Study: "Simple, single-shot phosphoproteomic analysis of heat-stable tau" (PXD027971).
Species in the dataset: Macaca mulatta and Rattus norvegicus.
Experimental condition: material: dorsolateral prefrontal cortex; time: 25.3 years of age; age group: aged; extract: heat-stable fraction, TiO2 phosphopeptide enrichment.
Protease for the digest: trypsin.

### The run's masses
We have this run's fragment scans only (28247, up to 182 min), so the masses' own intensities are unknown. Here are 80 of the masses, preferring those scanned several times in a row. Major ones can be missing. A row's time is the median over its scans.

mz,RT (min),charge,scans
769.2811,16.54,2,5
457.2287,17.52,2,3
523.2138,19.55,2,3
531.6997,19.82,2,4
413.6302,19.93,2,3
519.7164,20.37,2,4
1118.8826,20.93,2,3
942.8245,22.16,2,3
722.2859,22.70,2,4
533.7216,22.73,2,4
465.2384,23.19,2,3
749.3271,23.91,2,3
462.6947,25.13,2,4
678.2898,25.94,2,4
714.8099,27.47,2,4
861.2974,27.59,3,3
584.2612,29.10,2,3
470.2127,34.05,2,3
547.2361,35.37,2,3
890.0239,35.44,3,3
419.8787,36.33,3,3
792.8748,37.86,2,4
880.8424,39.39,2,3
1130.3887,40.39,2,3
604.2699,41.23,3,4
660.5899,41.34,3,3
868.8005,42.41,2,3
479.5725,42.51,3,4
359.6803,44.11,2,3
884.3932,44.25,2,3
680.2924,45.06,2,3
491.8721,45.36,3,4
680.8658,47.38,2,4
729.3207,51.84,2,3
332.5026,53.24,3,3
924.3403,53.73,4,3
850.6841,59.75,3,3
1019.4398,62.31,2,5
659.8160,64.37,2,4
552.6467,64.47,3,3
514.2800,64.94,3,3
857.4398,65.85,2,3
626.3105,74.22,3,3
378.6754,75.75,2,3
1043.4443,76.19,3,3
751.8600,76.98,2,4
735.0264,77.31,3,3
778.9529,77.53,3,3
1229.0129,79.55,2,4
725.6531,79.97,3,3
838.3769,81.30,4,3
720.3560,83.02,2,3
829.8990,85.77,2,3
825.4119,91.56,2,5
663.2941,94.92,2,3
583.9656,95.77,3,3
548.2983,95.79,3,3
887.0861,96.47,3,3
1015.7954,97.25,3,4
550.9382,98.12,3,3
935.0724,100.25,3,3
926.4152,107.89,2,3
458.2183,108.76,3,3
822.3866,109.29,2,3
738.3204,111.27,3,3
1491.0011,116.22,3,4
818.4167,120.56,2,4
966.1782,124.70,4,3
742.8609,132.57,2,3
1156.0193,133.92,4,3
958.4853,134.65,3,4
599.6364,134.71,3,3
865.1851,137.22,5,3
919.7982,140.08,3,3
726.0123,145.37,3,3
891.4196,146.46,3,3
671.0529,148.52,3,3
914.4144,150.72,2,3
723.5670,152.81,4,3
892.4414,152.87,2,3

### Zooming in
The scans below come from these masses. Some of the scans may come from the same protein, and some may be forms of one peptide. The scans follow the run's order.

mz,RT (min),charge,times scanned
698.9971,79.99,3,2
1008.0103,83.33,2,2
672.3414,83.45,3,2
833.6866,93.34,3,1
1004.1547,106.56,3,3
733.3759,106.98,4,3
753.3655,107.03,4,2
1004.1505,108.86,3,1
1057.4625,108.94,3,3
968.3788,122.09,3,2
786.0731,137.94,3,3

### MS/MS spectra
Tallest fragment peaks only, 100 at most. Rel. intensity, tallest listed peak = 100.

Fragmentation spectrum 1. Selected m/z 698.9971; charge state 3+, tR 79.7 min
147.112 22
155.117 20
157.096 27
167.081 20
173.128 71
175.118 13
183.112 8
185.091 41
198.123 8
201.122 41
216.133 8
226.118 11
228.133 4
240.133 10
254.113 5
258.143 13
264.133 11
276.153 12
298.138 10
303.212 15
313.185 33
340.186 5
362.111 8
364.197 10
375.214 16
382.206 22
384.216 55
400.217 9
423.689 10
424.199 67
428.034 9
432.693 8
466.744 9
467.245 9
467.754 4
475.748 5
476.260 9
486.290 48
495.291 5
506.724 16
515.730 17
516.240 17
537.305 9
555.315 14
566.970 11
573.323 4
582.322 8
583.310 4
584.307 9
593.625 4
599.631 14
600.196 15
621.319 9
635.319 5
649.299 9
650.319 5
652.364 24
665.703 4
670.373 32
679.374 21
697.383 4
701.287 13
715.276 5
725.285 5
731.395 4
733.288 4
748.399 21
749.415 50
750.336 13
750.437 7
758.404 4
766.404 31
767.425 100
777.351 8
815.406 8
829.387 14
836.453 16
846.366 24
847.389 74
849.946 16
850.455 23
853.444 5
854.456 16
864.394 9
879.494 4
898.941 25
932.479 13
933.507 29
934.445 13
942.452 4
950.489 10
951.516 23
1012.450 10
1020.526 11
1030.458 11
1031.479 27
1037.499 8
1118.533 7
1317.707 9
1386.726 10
Annotated peaks: 147.112 = y1, 276.153 = y2, 486.290 = y4, 573.323 = y5, 670.373 = y6, 767.425 = y7, 384.216 = y7(2+), 854.456 = y8, 951.516 = y9, 476.260 = y9(2+), 201.122 = b2, 777.351 = b7, 432.693 = b8(2+), 258.143 = y2-18, 555.315 = y5-18, 652.364 = y6-18, 749.415 = y7-18, 375.214 = y7-18(2+), 836.453 = y8-18, 933.507 = y9-18, 1020.526 = y10-98, 1317.707 = y13-98, 898.941 = y17-98(2+), 942.452 = y18-98(2+), 183.112 = b2-18, 495.291 = b5-18, 582.322 = b6-98, 679.374 = b7-98, 766.404 = b8-98, 846.366 = b8-18, 423.689 = b8-18(2+), 879.494 = b9-98, 173.128 = a2, 157.096 = int SP-28, 167.081 = int SP-18, 185.091 = int SP, 198.123 = int SK-18, 216.133 = int SK, 313.185 = int PSK, 340.186 = int PLE, 400.217 = int SPSK, 621.319 = int PPSPLE
Possible identities:
1. LSPSKS(ph)PSLS(ph)PSPPSPLEK (45%)
2. LSPSKS(ph)PSLSPSPPS(ph)PLEK (25%)
3. LSPS(ph)KSPSLS(ph)PSPPSPLEK (10%)
4. LSPSKS(ph)PSLSPS(ph)PPSPLEK (5%)
5. anything else (15%)

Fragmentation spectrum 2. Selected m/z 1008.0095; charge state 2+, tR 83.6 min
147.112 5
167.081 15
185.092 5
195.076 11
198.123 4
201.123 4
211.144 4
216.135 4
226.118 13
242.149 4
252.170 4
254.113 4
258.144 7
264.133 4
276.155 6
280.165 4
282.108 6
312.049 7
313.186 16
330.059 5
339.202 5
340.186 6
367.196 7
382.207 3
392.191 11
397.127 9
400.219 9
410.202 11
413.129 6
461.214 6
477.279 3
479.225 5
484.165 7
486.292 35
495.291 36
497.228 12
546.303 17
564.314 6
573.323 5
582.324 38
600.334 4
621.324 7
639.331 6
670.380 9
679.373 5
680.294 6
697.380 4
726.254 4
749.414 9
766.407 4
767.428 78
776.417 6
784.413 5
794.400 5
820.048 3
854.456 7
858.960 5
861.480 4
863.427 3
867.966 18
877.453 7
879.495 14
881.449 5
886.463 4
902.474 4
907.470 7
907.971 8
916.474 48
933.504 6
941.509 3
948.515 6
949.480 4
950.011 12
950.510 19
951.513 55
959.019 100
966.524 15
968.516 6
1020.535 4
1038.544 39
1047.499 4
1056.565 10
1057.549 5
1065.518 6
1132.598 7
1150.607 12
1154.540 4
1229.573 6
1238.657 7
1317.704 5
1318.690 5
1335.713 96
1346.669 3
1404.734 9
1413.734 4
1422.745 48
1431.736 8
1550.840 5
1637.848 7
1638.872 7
Annotated peaks: 147.112 = y1, 276.155 = y2, 486.292 = y4, 573.323 = y5, 670.380 = y6, 767.428 = y7, 854.456 = y8, 951.513 = y9, 1038.544 = y10, 1238.657 = y12, 1335.713 = y13, 1422.745 = y14, 1550.840 = y15, 867.966 = y17(2+), 680.294 = b6, 258.144 = y2-18, 749.414 = y7-18, 933.504 = y9-18, 1020.535 = y10-18, 1317.704 = y13-18, 1318.690 = y13-17, 1404.734 = y14-18, 858.960 = y17-18(2+), 902.474 = y18-98(2+), 280.165 = b3-98, 367.196 = b4-98, 495.291 = b5-98, 582.324 = b6-98, 679.373 = b7-98, 766.407 = b8-98, 879.495 = b9-98, 966.524 = b10-98, 1150.607 = b12-98, 1431.736 = b15-98, 959.019 = precursor-98(2+), 167.081 = int PS-18, 185.092 = int PS, 198.123 = int SK-18, 201.123 = int SL, 211.144 = int PL, 216.135 = int SK, 313.186 = int PSK, 340.186 = int PLE, 400.219 = int PSKS, 621.324 = int PPSPLE
Possible identities:
1. LS(ph)PSKSPSLSPSPPSPLEK (85%)
2. LSPS(ph)KSPSLSPSPPSPLEK (10%)

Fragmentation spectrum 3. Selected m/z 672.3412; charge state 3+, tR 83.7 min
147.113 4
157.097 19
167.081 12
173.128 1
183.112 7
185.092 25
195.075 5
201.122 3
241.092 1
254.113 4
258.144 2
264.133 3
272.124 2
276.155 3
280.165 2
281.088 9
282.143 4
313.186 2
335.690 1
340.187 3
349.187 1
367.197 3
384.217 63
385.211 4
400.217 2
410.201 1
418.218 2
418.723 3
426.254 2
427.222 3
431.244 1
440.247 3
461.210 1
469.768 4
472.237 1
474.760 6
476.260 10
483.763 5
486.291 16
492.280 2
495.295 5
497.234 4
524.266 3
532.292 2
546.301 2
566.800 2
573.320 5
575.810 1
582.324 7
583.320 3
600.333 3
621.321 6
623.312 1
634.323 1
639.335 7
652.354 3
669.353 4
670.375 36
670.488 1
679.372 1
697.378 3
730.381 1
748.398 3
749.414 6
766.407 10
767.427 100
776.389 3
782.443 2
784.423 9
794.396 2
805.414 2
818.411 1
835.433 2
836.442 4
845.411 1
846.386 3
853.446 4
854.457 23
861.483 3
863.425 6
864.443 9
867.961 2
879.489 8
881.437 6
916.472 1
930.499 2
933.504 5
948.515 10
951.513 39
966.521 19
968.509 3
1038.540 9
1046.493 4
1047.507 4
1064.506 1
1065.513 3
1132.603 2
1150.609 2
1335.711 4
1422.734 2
Same neutral mass as scan 2, at another charge and at about the same time. Shared peaks include scan 2's y6, y7, y8, y9, y10, y13, y14 and y17(2+).
Annotated peaks: 147.113 = y1, 276.155 = y2, 486.291 = y4, 573.320 = y5, 670.375 = y6, 335.690 = y6(2+), 767.427 = y7, 384.217 = y7(2+), 854.457 = y8, 951.513 = y9, 476.260 = y9(2+), 1038.540 = y10, 1335.711 = y13, 1422.734 = y14, 867.961 = y17(2+), 281.088 = b2, 1064.506 = b10, 258.144 = y2-18, 749.414 = y7-18, 836.442 = y8-18, 418.723 = y8-18(2+), 933.504 = y9-18, 183.112 = b2-98, 280.165 = b3-98, 367.197 = b4-98, 495.295 = b5-98, 582.324 = b6-98, 679.372 = b7-98, 340.187 = b7-98(2+), 766.407 = b8-98, 879.489 = b9-98, 440.247 = b9-98(2+), 966.521 = b10-98, 1046.493 = b10-18, 483.763 = b10-98(2+), 532.292 = b11-98(2+), 1150.609 = b12-98, 575.810 = b12-98(2+), 157.097 = int PS-28, 167.081 = int PS-18, 173.128 = int SL-28, 185.092 = int PS, 201.122 = int SL, 254.113 = int SPS-18, 264.133 = int PSP-18, 272.124 = int SPS, 282.143 = int PSP, 313.186 = int PSK, 400.217 = int PSKS, 492.280 = int PPSPL, 524.266 = int PSPLE, 621.321 = int PPSPLE
Possible identities:
1. LS(ph)PSKSPSLSPSPPSPLEK (95%)

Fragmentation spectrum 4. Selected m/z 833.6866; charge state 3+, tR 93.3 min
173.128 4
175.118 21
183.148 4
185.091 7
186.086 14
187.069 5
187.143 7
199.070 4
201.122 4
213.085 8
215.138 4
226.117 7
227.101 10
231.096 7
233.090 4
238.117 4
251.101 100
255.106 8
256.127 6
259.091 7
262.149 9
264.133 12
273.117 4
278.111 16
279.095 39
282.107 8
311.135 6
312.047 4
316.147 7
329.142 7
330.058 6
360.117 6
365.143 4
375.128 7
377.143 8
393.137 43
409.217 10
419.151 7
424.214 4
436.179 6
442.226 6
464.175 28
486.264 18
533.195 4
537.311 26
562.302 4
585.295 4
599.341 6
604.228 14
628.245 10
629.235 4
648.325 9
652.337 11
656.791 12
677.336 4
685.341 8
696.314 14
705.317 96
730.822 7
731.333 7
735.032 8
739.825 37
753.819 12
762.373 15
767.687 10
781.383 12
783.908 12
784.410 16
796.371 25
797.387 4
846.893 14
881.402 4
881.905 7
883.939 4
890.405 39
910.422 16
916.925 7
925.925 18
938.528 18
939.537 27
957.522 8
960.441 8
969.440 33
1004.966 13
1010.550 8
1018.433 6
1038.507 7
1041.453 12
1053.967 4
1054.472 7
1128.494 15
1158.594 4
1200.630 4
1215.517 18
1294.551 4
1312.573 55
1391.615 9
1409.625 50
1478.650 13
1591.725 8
Annotated peaks: 175.118 = y1, 262.149 = y2, 409.217 = y3, 537.311 = y4, 652.337 = y5, 781.383 = y6, 910.422 = y7, 1041.453 = y8, 1128.494 = y9, 1215.517 = y10, 1312.573 = y11, 656.791 = y11(2+), 1409.625 = y12, 705.317 = y12(2+), 1018.433 = y18(2+), 279.095 = b2, 393.137 = b3, 464.175 = b4, 1294.551 = y11-18, 1391.615 = y12-18, 696.314 = y12-18(2+), 1478.650 = y13-98, 739.825 = y13-98(2+), 1591.725 = y14-98, 796.371 = y14-98(2+), 846.893 = y15-98(2+), 890.405 = y16-98(2+), 925.925 = y17-98(2+), 969.440 = y18-98(2+), 1004.966 = y19-98(2+), 375.128 = b3-18, 533.195 = b5-18, 604.228 = b6-18, 251.101 = a2, 365.143 = a3, 436.179 = a4, 185.091 = int PS, 186.086 = int NA, 187.143 = int TI-28, 215.138 = int TI, 231.096 = int EE-28, 255.106 = int NAS-18, 259.091 = int EE, 273.117 = int NAS, 278.111 = int YN
Possible identities:
1. DYNASASTIS(ph)PPSSMEEDKFSR (99%)

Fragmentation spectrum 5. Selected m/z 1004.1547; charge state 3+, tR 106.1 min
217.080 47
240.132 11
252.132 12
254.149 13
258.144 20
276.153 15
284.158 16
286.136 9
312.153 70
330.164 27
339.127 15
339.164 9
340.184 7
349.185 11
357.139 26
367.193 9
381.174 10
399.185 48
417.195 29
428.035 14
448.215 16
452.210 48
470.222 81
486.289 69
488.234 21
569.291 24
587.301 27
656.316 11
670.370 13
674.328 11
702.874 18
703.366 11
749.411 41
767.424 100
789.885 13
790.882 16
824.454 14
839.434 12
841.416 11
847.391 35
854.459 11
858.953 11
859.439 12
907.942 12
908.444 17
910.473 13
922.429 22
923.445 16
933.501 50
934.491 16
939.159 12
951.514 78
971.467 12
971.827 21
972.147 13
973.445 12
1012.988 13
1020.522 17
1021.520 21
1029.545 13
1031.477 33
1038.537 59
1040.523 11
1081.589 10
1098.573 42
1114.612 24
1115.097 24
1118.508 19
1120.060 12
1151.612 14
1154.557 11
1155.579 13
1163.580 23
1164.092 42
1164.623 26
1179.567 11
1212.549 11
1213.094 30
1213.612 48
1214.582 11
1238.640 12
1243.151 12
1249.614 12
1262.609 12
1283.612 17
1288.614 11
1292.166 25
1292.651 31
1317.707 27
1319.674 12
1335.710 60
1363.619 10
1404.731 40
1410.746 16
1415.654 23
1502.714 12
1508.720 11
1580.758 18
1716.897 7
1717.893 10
Relative to scan 2, the neutral mass is about 995.44 Da heavier. Recurring here: scan 2's y4, y6, y7, y8, y9, y10, y12 and y13.
Annotated peaks: 276.153 = y2, 486.289 = y4, 670.370 = y6, 767.424 = y7, 854.459 = y8, 951.514 = y9, 1038.537 = y10, 1151.612 = y11, 1238.640 = y12, 1335.710 = y13, 1502.714 = y14, 907.942 = y17(2+), 1212.549 = y23(2+), 217.080 = b2, 330.164 = b3, 417.195 = b4, 488.234 = b5, 587.301 = b6, 674.328 = b7, 1029.545 = b11, 1508.720 = b15, 258.144 = y2-18, 749.411 = y7-18, 933.501 = y9-18, 934.491 = y9-17, 1020.522 = y10-18, 1021.520 = y10-17, 1317.707 = y13-18, 1404.731 = y14-98, 702.874 = y14-98(2+), 1716.897 = y17-98, 858.953 = y17-98(2+), 1120.060 = y22-98(2+), 1163.580 = y23-98(2+), 1213.094 = y24-98(2+), 1288.614 = y25-18(2+), 1292.166 = y26-98(2+), 312.153 = b3-18, 399.185 = b4-18, 470.222 = b5-18, 569.291 = b6-18, 656.316 = b7-18, 1098.573 = b12-98, 1363.619 = b14-17, 1410.746 = b15-98, 1262.609 = b26-98(2+), 971.467 = precursor-98(3+), 340.184 = int PLE, 908.444 = y17(2+) iso1, 1717.893 = y17-98 iso1
Possible identities:
1. DTISAVSGGKLS(ph)PSKS(ph)PSLSPSPPSPLEK (95%)

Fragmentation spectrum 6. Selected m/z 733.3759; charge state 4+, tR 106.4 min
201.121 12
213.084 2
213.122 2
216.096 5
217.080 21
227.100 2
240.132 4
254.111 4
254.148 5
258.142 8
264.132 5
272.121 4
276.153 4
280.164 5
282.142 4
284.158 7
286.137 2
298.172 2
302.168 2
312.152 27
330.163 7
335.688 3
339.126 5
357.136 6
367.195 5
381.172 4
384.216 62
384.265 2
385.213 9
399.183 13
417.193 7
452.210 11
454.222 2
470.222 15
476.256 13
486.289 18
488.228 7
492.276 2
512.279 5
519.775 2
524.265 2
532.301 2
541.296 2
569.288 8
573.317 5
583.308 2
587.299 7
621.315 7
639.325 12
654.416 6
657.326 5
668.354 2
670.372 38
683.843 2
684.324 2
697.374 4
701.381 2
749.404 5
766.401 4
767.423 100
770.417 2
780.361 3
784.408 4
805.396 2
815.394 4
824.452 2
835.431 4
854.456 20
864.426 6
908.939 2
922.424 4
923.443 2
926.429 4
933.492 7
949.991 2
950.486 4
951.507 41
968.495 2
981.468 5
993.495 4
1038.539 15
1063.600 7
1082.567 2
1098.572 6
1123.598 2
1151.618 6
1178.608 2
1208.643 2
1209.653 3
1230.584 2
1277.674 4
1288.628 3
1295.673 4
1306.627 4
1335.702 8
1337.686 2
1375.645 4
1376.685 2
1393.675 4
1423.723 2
Relative to scan 5, the neutral mass is about 79.97 Da lighter. Shared peaks include scan 5's y4, y6, y7, y8, y9, y10, y11 and y13.
Annotated peaks: 276.153 = y2, 486.289 = y4, 573.317 = y5, 670.372 = y6, 335.688 = y6(2+), 767.423 = y7, 384.216 = y7(2+), 854.456 = y8, 951.507 = y9, 476.256 = y9(2+), 1038.539 = y10, 519.775 = y10(2+), 1151.618 = y11, 1335.702 = y13, 668.354 = y13(2+), 217.080 = b2, 330.163 = b3, 417.193 = b4, 488.228 = b5, 587.299 = b6, 258.142 = y2-18, 749.404 = y7-18, 933.492 = y9-18, 1123.598 = y23-98(2+), 1208.643 = y25-98(2+), 312.152 = b3-18, 399.183 = b4-18, 470.222 = b5-18, 569.288 = b6-18, 1098.572 = b12-98, 981.468 = b20-18(2+), 302.168 = a3, 201.121 = int IS, 254.111 = int SPS-18, 264.132 = int PSP-18, 272.121 = int SPS, 280.164 = int PSL-18, 282.142 = int PSP, 298.172 = int PSL, 492.276 = int PPSPL, 524.265 = int PSPLE, 621.315 = int PPSPLE
Possible identities:
1. DTISAVSGGKLS(ph)PSKSPSLSPSPPSPLEK (65%)
2. DTISAVSGGKLSPSKS(ph)PSLSPSPPSPLEK (20%)
3. DTISAVS(ph)GGKLSPSKSPSLSPSPPSPLEK (5%)
4. DTISAVSGGKLSPS(ph)KSPSLSPSPPSPLEK (5%)

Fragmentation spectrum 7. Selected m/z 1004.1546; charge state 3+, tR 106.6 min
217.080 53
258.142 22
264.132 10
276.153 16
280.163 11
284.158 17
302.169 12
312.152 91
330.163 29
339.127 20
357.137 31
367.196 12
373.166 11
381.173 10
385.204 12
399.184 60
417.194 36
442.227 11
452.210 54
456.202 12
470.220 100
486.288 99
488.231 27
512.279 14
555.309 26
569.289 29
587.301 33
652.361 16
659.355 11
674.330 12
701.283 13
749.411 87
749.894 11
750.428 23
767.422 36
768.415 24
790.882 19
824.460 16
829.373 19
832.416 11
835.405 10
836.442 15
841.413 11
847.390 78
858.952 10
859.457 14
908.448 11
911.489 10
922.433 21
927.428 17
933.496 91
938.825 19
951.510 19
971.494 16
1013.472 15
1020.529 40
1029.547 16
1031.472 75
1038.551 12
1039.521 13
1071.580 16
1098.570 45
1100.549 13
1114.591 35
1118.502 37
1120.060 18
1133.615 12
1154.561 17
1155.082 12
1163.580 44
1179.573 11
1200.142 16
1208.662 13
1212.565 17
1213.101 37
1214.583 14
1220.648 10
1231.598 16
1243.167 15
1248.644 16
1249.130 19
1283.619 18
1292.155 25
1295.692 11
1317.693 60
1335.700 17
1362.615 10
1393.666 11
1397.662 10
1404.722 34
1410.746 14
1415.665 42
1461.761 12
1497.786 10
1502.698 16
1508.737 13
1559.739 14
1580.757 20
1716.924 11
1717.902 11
Same precursor as scan 5. A modification may sit on another residue here, which would move the fragments between the two sites. Recurring here: that scan's b5, b6, b7, b11, y2, y4, y14 and y23(2+).
Annotated peaks: 276.153 = y2, 486.288 = y4, 847.390 = y7, 1031.472 = y9, 1118.502 = y10, 1231.598 = y11, 1415.665 = y13, 1502.698 = y14, 1212.565 = y23(2+), 217.080 = b2, 330.163 = b3, 417.194 = b4, 488.231 = b5, 587.301 = b6, 674.330 = b7, 1029.547 = b11, 1179.573 = b24(2+), 258.142 = y2-18, 555.309 = y5-98, 652.361 = y6-98, 749.411 = y7-98, 829.373 = y7-18, 836.442 = y8-98, 933.496 = y9-98, 1020.529 = y10-98, 1133.615 = y11-98, 1220.648 = y12-98, 1317.693 = y13-98, 659.355 = y13-98(2+), 1404.722 = y14-98, 858.952 = y17-98(2+), 1120.060 = y22-98(2+), 1163.580 = y23-98(2+), 1292.155 = y26-98(2+), 312.152 = b3-18, 399.184 = b4-18, 470.220 = b5-18, 569.289 = b6-18, 1098.570 = b12-98, 1362.615 = b14-18, 1410.746 = b15-98, 1497.786 = b16-98, 302.169 = a3, 971.494 = precursor-98(3+), 385.204 = int SPSL, 701.283 = int PPS(ph)PLE, 859.457 = y17-98(2+) iso1
Possible identities:
1. DTISAVSGGKLS(ph)PSKSPSLSPSPPS(ph)PLEK (98%)

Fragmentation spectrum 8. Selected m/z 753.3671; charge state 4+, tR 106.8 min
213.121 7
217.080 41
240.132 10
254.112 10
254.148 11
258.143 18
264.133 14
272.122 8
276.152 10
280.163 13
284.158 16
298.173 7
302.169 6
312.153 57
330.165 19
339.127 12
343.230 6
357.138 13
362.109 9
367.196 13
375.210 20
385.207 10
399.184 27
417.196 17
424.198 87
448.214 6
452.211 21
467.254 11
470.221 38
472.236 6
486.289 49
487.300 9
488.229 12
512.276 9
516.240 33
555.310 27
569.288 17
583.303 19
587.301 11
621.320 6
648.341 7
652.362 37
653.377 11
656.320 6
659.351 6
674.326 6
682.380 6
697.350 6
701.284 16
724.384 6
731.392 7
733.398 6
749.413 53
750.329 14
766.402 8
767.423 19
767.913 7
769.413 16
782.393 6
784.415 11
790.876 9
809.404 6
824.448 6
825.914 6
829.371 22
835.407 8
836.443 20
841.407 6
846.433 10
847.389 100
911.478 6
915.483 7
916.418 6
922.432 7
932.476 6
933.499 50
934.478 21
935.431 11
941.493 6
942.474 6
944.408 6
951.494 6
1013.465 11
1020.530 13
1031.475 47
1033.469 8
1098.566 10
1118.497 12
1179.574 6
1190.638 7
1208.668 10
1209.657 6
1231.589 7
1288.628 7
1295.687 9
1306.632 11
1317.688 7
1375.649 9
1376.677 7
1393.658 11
The same neutral mass as scan 7, in a different charge state and at about the same time. The peaks in common include that scan's b7, b24(2+), y2, y4, y7, y9, y10 and y11.
Annotated peaks: 276.152 = y2, 486.289 = y4, 750.329 = y6, 847.389 = y7, 424.198 = y7(2+), 1031.475 = y9, 516.240 = y9(2+), 1118.497 = y10, 1231.589 = y11, 217.080 = b2, 330.165 = b3, 417.196 = b4, 488.229 = b5, 587.301 = b6, 674.326 = b7, 1179.574 = b24(2+), 258.143 = y2-18, 555.310 = y5-98, 652.362 = y6-98, 749.413 = y7-98, 829.371 = y7-18, 375.210 = y7-98(2+), 836.443 = y8-98, 916.418 = y8-18, 933.499 = y9-98, 1013.465 = y9-18, 467.254 = y9-98(2+), 1020.530 = y10-98, 1317.688 = y13-98, 659.351 = y13-98(2+), 1288.628 = y25-18(2+), 312.153 = b3-18, 399.184 = b4-18, 470.221 = b5-18, 569.288 = b6-18, 656.320 = b7-18, 1098.566 = b12-98, 941.493 = b20-98(2+), 302.169 = a3, 254.112 = int SPS-18, 272.122 = int SPS, 280.163 = int PSL-18, 298.173 = int PSL, 362.109 = int PPS(ph), 385.207 = int SPSL, 701.284 = int PPS(ph)PLE
Possible identities:
1. DTISAVSGGKLS(ph)PSKSPSLSPSPPS(ph)PLEK (60%)
2. DTISAVSGGKLSPSKS(ph)PSLSPSPPS(ph)PLEK (25%)
3. DTISAVSGGKLSPS(ph)KSPSLSPSPPS(ph)PLEK (5%)

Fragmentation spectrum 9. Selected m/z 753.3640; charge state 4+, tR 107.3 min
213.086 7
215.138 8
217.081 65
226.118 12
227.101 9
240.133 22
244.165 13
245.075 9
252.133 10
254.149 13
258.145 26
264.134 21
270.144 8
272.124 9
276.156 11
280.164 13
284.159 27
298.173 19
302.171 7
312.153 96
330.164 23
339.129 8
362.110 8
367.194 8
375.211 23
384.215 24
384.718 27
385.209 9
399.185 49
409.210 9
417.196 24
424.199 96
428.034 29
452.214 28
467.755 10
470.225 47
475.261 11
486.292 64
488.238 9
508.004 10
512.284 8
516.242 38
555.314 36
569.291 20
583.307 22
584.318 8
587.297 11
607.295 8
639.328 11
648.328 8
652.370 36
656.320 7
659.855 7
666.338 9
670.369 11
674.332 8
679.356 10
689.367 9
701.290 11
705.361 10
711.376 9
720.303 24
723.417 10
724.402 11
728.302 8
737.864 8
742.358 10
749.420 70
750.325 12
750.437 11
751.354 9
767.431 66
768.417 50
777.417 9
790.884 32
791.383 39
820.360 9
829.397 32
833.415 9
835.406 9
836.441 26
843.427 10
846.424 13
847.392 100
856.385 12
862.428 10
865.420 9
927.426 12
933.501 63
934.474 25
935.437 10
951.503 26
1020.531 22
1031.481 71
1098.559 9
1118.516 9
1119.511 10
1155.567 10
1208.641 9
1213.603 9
The same neutral mass as scan 7, in a different charge state. Shared peaks include scan 7's b5, b6, b7, y2, y4, y7, y9 and y10.
Annotated peaks: 276.156 = y2, 486.292 = y4, 847.392 = y7, 424.199 = y7(2+), 1031.481 = y9, 516.242 = y9(2+), 1118.516 = y10, 865.420 = y25(3+), 217.081 = b2, 330.164 = b3, 417.196 = b4, 488.238 = b5, 587.297 = b6, 674.332 = b7, 258.145 = y2-18, 555.314 = y5-98, 652.370 = y6-98, 749.420 = y7-98, 375.211 = y7-98(2+), 836.441 = y8-98, 933.501 = y9-98, 1020.531 = y10-98, 607.295 = y11-18(2+), 312.153 = b3-18, 399.185 = b4-18, 470.225 = b5-18, 569.291 = b6-18, 656.320 = b7-18, 302.171 = a3, 215.138 = int TI, 272.124 = int SPS, 280.164 = int PSL-18, 298.173 = int PSL, 362.110 = int PPS(ph), 385.209 = int SPSL, 701.290 = int PPS(ph)PLE, 1119.511 = y10 iso1
Possible identities:
1. DTISAVSGGKLS(ph)PSKSPSLSPSPPS(ph)PLEK (60%)
2. DTISAVSGGKLSPSKS(ph)PSLSPSPPS(ph)PLEK (20%)
3. DTISAVSGGKLSPSKSPS(ph)LSPSPPS(ph)PLEK (10%)
4. DTISAVSGGKLSPS(ph)KSPSLSPSPPS(ph)PLEK (5%)

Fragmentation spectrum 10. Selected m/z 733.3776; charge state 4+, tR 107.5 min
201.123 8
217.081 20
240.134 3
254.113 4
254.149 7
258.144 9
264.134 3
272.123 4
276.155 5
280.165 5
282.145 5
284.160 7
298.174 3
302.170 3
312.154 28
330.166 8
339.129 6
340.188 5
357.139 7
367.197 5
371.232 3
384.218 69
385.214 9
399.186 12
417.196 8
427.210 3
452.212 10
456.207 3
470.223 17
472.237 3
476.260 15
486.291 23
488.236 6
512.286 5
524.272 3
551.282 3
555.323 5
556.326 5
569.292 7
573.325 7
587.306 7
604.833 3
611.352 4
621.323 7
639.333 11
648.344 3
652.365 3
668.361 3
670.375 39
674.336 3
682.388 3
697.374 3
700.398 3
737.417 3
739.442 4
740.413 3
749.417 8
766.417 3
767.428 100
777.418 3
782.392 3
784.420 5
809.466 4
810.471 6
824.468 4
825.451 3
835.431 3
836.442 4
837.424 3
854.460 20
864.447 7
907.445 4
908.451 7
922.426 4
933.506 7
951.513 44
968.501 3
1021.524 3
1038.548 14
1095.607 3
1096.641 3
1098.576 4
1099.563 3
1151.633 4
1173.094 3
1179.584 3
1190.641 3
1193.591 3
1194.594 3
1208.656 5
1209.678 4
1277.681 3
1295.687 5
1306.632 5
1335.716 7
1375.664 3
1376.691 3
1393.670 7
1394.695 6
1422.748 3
Against scan 7, this peptide measures about 79.96 Da lighter. Recurring here: that scan's b3, b4, b5, b6, b7, b24(2+), y2 and y4. Shifted by that mass: scan 7's y7 to 767.428, y9 to 951.513, y10 to 1038.548, y11 to 1151.633, y13 to 1335.716.
Annotated peaks: 276.155 = y2, 486.291 = y4, 573.325 = y5, 670.375 = y6, 767.428 = y7, 384.218 = y7(2+), 854.460 = y8, 951.513 = y9, 476.260 = y9(2+), 1038.548 = y10, 1151.633 = y11, 1335.716 = y13, 668.361 = y13(2+), 1422.748 = y14, 217.081 = b2, 330.166 = b3, 417.196 = b4, 488.236 = b5, 587.306 = b6, 674.336 = b7, 1179.584 = b24(2+), 258.144 = y2-18, 371.232 = y3-18, 652.365 = y6-18, 749.417 = y7-18, 836.442 = y8-18, 933.506 = y9-18, 1021.524 = y10-17, 1208.656 = y25-98(2+), 312.154 = b3-18, 399.186 = b4-18, 470.223 = b5-18, 569.292 = b6-18, 1098.576 = b12-98, 302.170 = a3, 201.123 = int IS, 254.113 = int SPS-18, 264.134 = int PSP-18, 272.123 = int SPS, 280.165 = int PSL-18, 282.145 = int PSP, 298.174 = int PSL, 340.188 = int PLE, 524.272 = int PSPLE, 621.323 = int PPSPLE
Possible identities:
1. DTISAVSGGKLS(ph)PSKSPSLSPSPPSPLEK (65%)
2. DTISAVSGGKLSPS(ph)KSPSLSPSPPSPLEK (15%)
3. DTISAVSGGKLSPSKS(ph)PSLSPSPPSPLEK (15%)

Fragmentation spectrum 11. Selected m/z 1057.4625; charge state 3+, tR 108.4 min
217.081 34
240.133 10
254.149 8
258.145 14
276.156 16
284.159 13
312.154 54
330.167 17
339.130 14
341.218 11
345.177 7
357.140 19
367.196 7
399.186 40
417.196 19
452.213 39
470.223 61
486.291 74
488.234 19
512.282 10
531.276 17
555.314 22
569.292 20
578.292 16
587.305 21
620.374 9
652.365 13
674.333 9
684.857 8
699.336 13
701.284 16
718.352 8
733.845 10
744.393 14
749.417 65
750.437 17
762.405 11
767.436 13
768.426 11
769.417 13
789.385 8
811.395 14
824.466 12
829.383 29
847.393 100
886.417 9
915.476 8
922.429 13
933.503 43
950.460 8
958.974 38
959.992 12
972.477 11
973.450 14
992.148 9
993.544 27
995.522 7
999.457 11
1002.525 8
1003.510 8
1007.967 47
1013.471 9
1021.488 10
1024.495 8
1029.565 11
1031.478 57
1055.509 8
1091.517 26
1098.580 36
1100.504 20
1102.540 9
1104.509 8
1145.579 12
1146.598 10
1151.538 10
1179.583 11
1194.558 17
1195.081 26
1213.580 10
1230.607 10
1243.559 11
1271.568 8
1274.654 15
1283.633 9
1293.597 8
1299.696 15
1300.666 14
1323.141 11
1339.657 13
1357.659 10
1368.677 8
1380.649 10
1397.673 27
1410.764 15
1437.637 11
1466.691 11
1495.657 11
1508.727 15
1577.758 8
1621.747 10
Relative to scan 5, the neutral mass is about 159.92 Da heavier. Shared peaks include scan 5's b4, b5, b6, b7, b11, b15, y2 and y4. Shifted by that mass: scan 5's y13 to 1495.657.
Annotated peaks: 276.156 = y2, 486.291 = y4, 847.393 = y7, 1031.478 = y9, 1495.657 = y13, 217.081 = b2, 330.167 = b3, 417.196 = b4, 488.234 = b5, 587.305 = b6, 674.333 = b7, 1029.565 = b11, 1293.597 = b13, 1380.649 = b14, 1508.727 = b15, 258.145 = y2-18, 555.314 = y5-98, 652.365 = y6-98, 749.417 = y7-98, 829.383 = y7-18, 933.503 = y9-98, 1013.471 = y9-18, 1100.504 = y10-98, 1213.580 = y11-98, 1397.673 = y13-98, 699.336 = y13-98(2+), 1243.559 = y23-98(2+), 312.154 = b3-18, 399.186 = b4-18, 470.223 = b5-18, 569.292 = b6-18, 1098.580 = b12-98, 1410.764 = b15-98, 1577.758 = b16-98, 789.385 = b16-98(2+), 345.177 = int SAVS, 701.284 = int PPS(ph)PLE
Possible identities:
1. DTISAVSGGKLS(ph)PSKS(ph)PSLS(ph)PSPPS(ph)PLEK (70%)
2. DTISAVSGGKLS(ph)PS(ph)KSPSLS(ph)PSPPS(ph)PLEK (15%)
3. DTISAVSGGKLSPS(ph)KS(ph)PSLS(ph)PSPPS(ph)PLEK (5%)

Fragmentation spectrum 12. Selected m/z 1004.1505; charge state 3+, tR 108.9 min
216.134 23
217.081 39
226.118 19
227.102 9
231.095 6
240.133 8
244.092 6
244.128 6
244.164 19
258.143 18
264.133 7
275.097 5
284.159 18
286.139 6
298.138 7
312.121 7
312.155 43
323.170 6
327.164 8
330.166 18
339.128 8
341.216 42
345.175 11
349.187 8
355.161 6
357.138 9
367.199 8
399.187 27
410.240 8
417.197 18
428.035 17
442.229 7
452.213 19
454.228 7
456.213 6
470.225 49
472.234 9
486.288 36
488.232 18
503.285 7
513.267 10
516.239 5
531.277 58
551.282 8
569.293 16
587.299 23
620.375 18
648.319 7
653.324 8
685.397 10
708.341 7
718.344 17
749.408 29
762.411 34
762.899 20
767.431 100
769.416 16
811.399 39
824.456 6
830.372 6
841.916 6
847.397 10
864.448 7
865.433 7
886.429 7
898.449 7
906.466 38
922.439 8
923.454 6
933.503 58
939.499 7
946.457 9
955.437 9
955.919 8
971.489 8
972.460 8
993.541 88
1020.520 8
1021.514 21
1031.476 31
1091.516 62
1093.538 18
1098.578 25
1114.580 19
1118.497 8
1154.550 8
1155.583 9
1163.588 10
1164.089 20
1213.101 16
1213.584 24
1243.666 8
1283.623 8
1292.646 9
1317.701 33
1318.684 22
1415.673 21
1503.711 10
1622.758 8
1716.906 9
Annotated peaks: 486.288 = y4, 767.431 = y7, 1031.476 = y9, 516.239 = y9(2+), 1118.497 = y10, 1415.673 = y13, 708.341 = y13(2+), 217.081 = b2, 330.166 = b3, 417.197 = b4, 488.232 = b5, 587.299 = b6, 258.143 = y2-18, 749.408 = y7-18, 933.503 = y9-98, 1020.520 = y10-98, 1213.584 = y11-18, 1317.701 = y13-98, 1716.906 = y17-98, 1163.588 = y23-98(2+), 1213.101 = y24-98(2+), 312.155 = b3-18, 399.187 = b4-18, 470.225 = b5-18, 569.293 = b6-18, 898.449 = b10-98, 1091.516 = b11-18, 1098.578 = b12-98, 971.489 = precursor-98(3+), 216.134 = int SK, 1164.089 = y23-98(2+) iso1
Possible identities:
1. DTISAVS(ph)GGKLSPSKSPSLSPS(ph)PPSPLEK (30%)
2. DTISAVSGGKLS(ph)PSKSPSLSPS(ph)PPSPLEK (25%)
3. DTISAVS(ph)GGKLSPSKSPSLSPSPPS(ph)PLEK (15%)
4. DTISAVSGGKLS(ph)PSKSPSLSPSPPS(ph)PLEK (15%)
5. anything else (15%)

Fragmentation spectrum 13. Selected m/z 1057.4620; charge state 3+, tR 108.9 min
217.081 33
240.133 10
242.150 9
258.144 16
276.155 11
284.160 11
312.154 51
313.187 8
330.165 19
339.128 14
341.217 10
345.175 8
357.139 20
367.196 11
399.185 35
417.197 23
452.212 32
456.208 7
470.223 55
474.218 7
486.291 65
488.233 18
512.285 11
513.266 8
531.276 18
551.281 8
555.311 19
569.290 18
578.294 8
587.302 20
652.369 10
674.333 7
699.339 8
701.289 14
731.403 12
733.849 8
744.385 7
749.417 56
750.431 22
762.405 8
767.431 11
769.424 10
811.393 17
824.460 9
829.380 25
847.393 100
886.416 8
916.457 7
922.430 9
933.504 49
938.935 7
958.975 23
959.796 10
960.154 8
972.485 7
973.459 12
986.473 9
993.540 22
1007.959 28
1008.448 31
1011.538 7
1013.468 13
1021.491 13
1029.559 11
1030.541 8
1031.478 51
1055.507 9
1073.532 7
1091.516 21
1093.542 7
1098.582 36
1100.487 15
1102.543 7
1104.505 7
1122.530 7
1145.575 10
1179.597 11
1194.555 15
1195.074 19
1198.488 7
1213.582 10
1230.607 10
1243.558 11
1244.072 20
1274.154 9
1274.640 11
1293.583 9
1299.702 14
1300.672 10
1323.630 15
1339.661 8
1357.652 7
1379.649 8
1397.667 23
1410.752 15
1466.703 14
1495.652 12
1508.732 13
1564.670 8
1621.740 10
Compared with scan 5, the neutral mass is about 159.92 Da heavier. The peaks in common include scan 5's b4, b5, b6, b7, b11, b15, y2 and y4. Shifted by that mass: scan 5's y13 to 1495.652.
Annotated peaks: 276.155 = y2, 486.291 = y4, 847.393 = y7, 1031.478 = y9, 1495.652 = y13, 217.081 = b2, 330.165 = b3, 417.197 = b4, 488.233 = b5, 587.302 = b6, 674.333 = b7, 1029.559 = b11, 1508.732 = b15, 258.144 = y2-18, 555.311 = y5-98, 652.369 = y6-98, 749.417 = y7-98, 829.380 = y7-18, 933.504 = y9-98, 1013.468 = y9-18, 1213.582 = y11-98, 1397.667 = y13-98, 699.339 = y13-98(2+), 1564.670 = y14-98, 1243.558 = y23-98(2+), 312.154 = b3-18, 399.185 = b4-18, 470.223 = b5-18, 569.290 = b6-18, 1011.538 = b11-18, 1098.582 = b12-98, 1410.752 = b15-98, 313.187 = int PSK, 345.175 = int SAVS, 701.289 = int PPS(ph)PLE
Possible identities:
1. DTISAVSGGKLS(ph)PSKS(ph)PSLS(ph)PSPPS(ph)PLEK (85%)
2. anything else (15%)

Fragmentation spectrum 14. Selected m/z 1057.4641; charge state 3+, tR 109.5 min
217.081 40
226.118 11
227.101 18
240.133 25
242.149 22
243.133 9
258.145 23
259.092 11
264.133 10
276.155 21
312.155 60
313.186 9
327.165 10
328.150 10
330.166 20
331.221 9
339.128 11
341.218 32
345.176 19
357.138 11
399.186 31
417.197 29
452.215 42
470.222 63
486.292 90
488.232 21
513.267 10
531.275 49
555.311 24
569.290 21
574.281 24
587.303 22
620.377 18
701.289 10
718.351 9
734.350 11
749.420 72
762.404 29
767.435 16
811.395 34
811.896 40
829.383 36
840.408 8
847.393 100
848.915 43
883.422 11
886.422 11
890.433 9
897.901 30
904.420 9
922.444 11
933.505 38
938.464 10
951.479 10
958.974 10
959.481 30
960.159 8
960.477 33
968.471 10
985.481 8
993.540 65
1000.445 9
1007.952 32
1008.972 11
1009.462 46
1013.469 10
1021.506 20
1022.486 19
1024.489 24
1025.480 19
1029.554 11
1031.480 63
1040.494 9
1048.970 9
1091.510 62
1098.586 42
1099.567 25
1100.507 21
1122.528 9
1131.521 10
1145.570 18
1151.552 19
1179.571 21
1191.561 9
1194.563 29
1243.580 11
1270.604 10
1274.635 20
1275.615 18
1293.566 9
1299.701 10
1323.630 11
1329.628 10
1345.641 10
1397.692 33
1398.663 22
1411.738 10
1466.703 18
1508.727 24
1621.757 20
Same precursor as scan 13. The peaks in common include that scan's b5, b6, b11, b15, y2, y4, y7 and y9.
Annotated peaks: 276.155 = y2, 486.292 = y4, 847.393 = y7, 1031.480 = y9, 217.081 = b2, 330.166 = b3, 417.197 = b4, 488.232 = b5, 587.303 = b6, 1029.554 = b11, 1508.727 = b15, 258.145 = y2-18, 555.311 = y5-98, 749.420 = y7-98, 829.383 = y7-18, 933.505 = y9-98, 1013.469 = y9-18, 1100.507 = y10-98, 312.155 = b3-18, 399.186 = b4-18, 470.222 = b5-18, 569.290 = b6-18, 1098.586 = b12-98, 243.133 = int LE, 313.186 = int PSK, 345.176 = int SAVS, 701.289 = int PPS(ph)PLE
Possible identities:
1. DTISAVSGGKLS(ph)PSKS(ph)PSLS(ph)PSPPS(ph)PLEK (65%)
2. DTISAVSGGKLS(ph)PSKSPS(ph)LS(ph)PSPPS(ph)PLEK (20%)
3. DTISAVSGGKLS(ph)PS(ph)KSPSLS(ph)PSPPS(ph)PLEK (10%)

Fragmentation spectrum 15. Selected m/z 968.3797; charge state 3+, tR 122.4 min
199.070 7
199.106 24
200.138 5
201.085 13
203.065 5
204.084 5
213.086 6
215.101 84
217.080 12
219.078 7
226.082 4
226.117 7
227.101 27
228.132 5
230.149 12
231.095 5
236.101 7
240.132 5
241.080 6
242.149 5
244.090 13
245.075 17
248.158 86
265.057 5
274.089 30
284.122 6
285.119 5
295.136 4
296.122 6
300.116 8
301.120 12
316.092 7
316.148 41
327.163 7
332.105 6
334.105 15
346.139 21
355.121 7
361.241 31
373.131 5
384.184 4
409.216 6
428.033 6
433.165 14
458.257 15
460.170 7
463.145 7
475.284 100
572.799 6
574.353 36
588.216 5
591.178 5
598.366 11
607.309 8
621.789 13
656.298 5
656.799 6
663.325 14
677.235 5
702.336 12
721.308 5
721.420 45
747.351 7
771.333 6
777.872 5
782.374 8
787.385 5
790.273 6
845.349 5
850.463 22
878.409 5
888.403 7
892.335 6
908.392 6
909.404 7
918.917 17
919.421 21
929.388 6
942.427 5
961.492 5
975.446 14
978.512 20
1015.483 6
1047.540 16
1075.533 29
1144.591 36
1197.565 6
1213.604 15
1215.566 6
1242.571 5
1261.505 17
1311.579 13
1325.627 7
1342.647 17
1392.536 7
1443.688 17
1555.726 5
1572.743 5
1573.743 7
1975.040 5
Annotated peaks: 248.158 = y2, 361.241 = y3, 475.284 = y4, 574.353 = y5, 721.420 = y6, 850.463 = y7, 978.512 = y8, 1242.571 = y10, 621.789 = y10(2+), 215.101 = b2, 346.139 = b3, 433.165 = b4, 677.235 = b6, 892.335 = b8, 230.149 = y2-18, 458.257 = y4-17, 961.492 = y8-17, 1047.540 = y9-98, 1144.591 = y10-98, 572.799 = y10-98(2+), 1311.579 = y11-98, 1392.536 = y11-17, 656.298 = y11-98(2+), 771.333 = y13-98(2+), 200.138 = int NI-28, 203.065 = int SD, 213.086 = int ET-18, 217.080 = int DE-28, 219.078 = int MS, 226.082 = int NE-18, 228.132 = int NI, 231.095 = int ET, 244.090 = int NE, 245.075 = int DE, 265.057 = int S(ph)P, 316.092 = int MSD-18, 332.105 = int SDE, 334.105 = int MSD, 355.121 = int NEE-18, 373.131 = int NEE, 463.145 = int MSDE, 656.799 = y11-98(2+) iso1
Possible identities:
1. DVMSDETNNEETES(ph)PS(ph)QEFVNITK (95%)

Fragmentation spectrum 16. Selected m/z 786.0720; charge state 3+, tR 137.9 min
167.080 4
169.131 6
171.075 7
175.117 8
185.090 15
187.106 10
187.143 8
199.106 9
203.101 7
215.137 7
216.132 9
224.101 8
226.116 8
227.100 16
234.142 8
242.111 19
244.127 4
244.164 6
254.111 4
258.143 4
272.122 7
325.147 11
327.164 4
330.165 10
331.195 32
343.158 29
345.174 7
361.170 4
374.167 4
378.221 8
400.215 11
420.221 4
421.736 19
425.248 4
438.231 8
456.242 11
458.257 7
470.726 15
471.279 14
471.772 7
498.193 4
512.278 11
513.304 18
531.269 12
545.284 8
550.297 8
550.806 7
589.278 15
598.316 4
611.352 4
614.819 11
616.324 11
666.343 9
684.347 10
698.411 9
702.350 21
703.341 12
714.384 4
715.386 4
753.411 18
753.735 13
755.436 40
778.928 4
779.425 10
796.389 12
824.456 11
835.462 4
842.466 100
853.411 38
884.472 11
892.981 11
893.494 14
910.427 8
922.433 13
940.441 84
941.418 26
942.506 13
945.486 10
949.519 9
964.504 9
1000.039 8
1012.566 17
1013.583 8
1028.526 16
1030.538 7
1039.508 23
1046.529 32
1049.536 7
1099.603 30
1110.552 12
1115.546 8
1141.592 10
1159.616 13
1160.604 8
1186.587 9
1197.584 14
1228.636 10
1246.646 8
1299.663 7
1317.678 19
Annotated peaks: 234.142 = y2, 331.195 = y3, 498.193 = y4, 796.389 = y7, 853.411 = y8, 940.441 = y9, 470.726 = y9(2+), 1039.508 = y10, 1110.552 = y11, 1197.584 = y12, 361.170 = b4, 589.278 = b6, 945.486 = b9, 1046.529 = b10, 1159.616 = b11, 1246.646 = b12, 1317.678 = b13, 216.132 = y2-18, 400.215 = y4-98, 513.304 = y5-98, 698.411 = y7-98, 755.436 = y8-98, 378.221 = y8-98(2+), 842.466 = y9-98, 922.433 = y9-18, 421.736 = y9-98(2+), 1012.566 = y11-98, 1099.603 = y12-98, 778.928 = y16-98(2+), 835.462 = y17-98(2+), 892.981 = y18-98(2+), 949.519 = y19-98(2+), 1000.039 = y20-98(2+), 242.111 = b3-18, 343.158 = b4-18, 456.242 = b5-18, 684.347 = b7-18, 1028.526 = b10-18, 1141.592 = b11-18, 1228.636 = b12-18, 614.819 = b12-18(2+), 1299.663 = b13-18, 964.504 = b20-98(2+), 753.411 = precursor-98(3+), 167.080 = int PS-18, 185.090 = int PS, 187.106 = int VS, 187.143 = int TL-28, 203.101 = int TT, 215.137 = int TL, 244.127 = int KD, 258.143 = int SAV, 327.164 = int KDT-18, 330.165 = int TLD, 345.174 = int KDT, 458.257 = int IKDT
Possible identities:
1. ASTTLDIKDTISAVSGGKLS(ph)PSK (99%)

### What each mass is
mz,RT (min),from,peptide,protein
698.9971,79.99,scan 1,LSPSKS(ph)PSLS(ph)PSPPSPLEK (site uncertain),Microtubule-associated protein 1B (G7MU92)
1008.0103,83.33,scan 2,LS(ph)PSKSPSLSPSPPSPLEK (site uncertain),Microtubule-associated protein 1B (G7MU92)
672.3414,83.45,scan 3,LS(ph)PSKSPSLSPSPPSPLEK,Microtubule-associated protein 1B (G7MU92)
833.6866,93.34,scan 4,DYNASASTIS(ph)PPSSMEEDKFSR,Microtubule-associated protein 1B (G7MU92)
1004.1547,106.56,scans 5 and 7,DTISAVSGGKLS(ph)PSKSPSLSPSPPS(ph)PLEK,Microtubule-associated protein 1B (G7MU92)
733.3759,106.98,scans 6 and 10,DTISAVSGGKLS(ph)PSKSPSLSPSPPSPLEK (site uncertain),Microtubule-associated protein 1B (G7MU92)
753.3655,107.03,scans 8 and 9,DTISAVSGGKLS(ph)PSKSPSLSPSPPS(ph)PLEK (site uncertain),Microtubule-associated protein 1B (G7MU92)
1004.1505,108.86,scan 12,DTISAVS(ph)GGKLSPSKSPSLSPS(ph)PPSPLEK (only a guess),"Microtubule-associated protein 1B (G7MU92), if the peptide is right"
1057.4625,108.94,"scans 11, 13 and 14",DTISAVSGGKLS(ph)PSKS(ph)PSLS(ph)PSPPS(ph)PLEK,Microtubule-associated protein 1B (G7MU92)
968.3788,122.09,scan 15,DVMSDETNNEETES(ph)PS(ph)QEFVNITK,Microtubule-associated protein 1B (G7MU92)
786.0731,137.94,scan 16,ASTTLDIKDTISAVSGGKLS(ph)PSK,Microtubule-associated protein 1B (G7MU92)

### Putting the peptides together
- Scans 1, 2, 3, 4, 5, 6, 7, 8, 9, 10, 11, 13, 14, 15 and 16: 5 peptides of Microtubule-associated protein 1B (EGK_16567, G7MU92). These scans cover residues 1141-1164, 1199-1220 and 1233-1269 of its 2468 residues. Scan 12 may belong here too.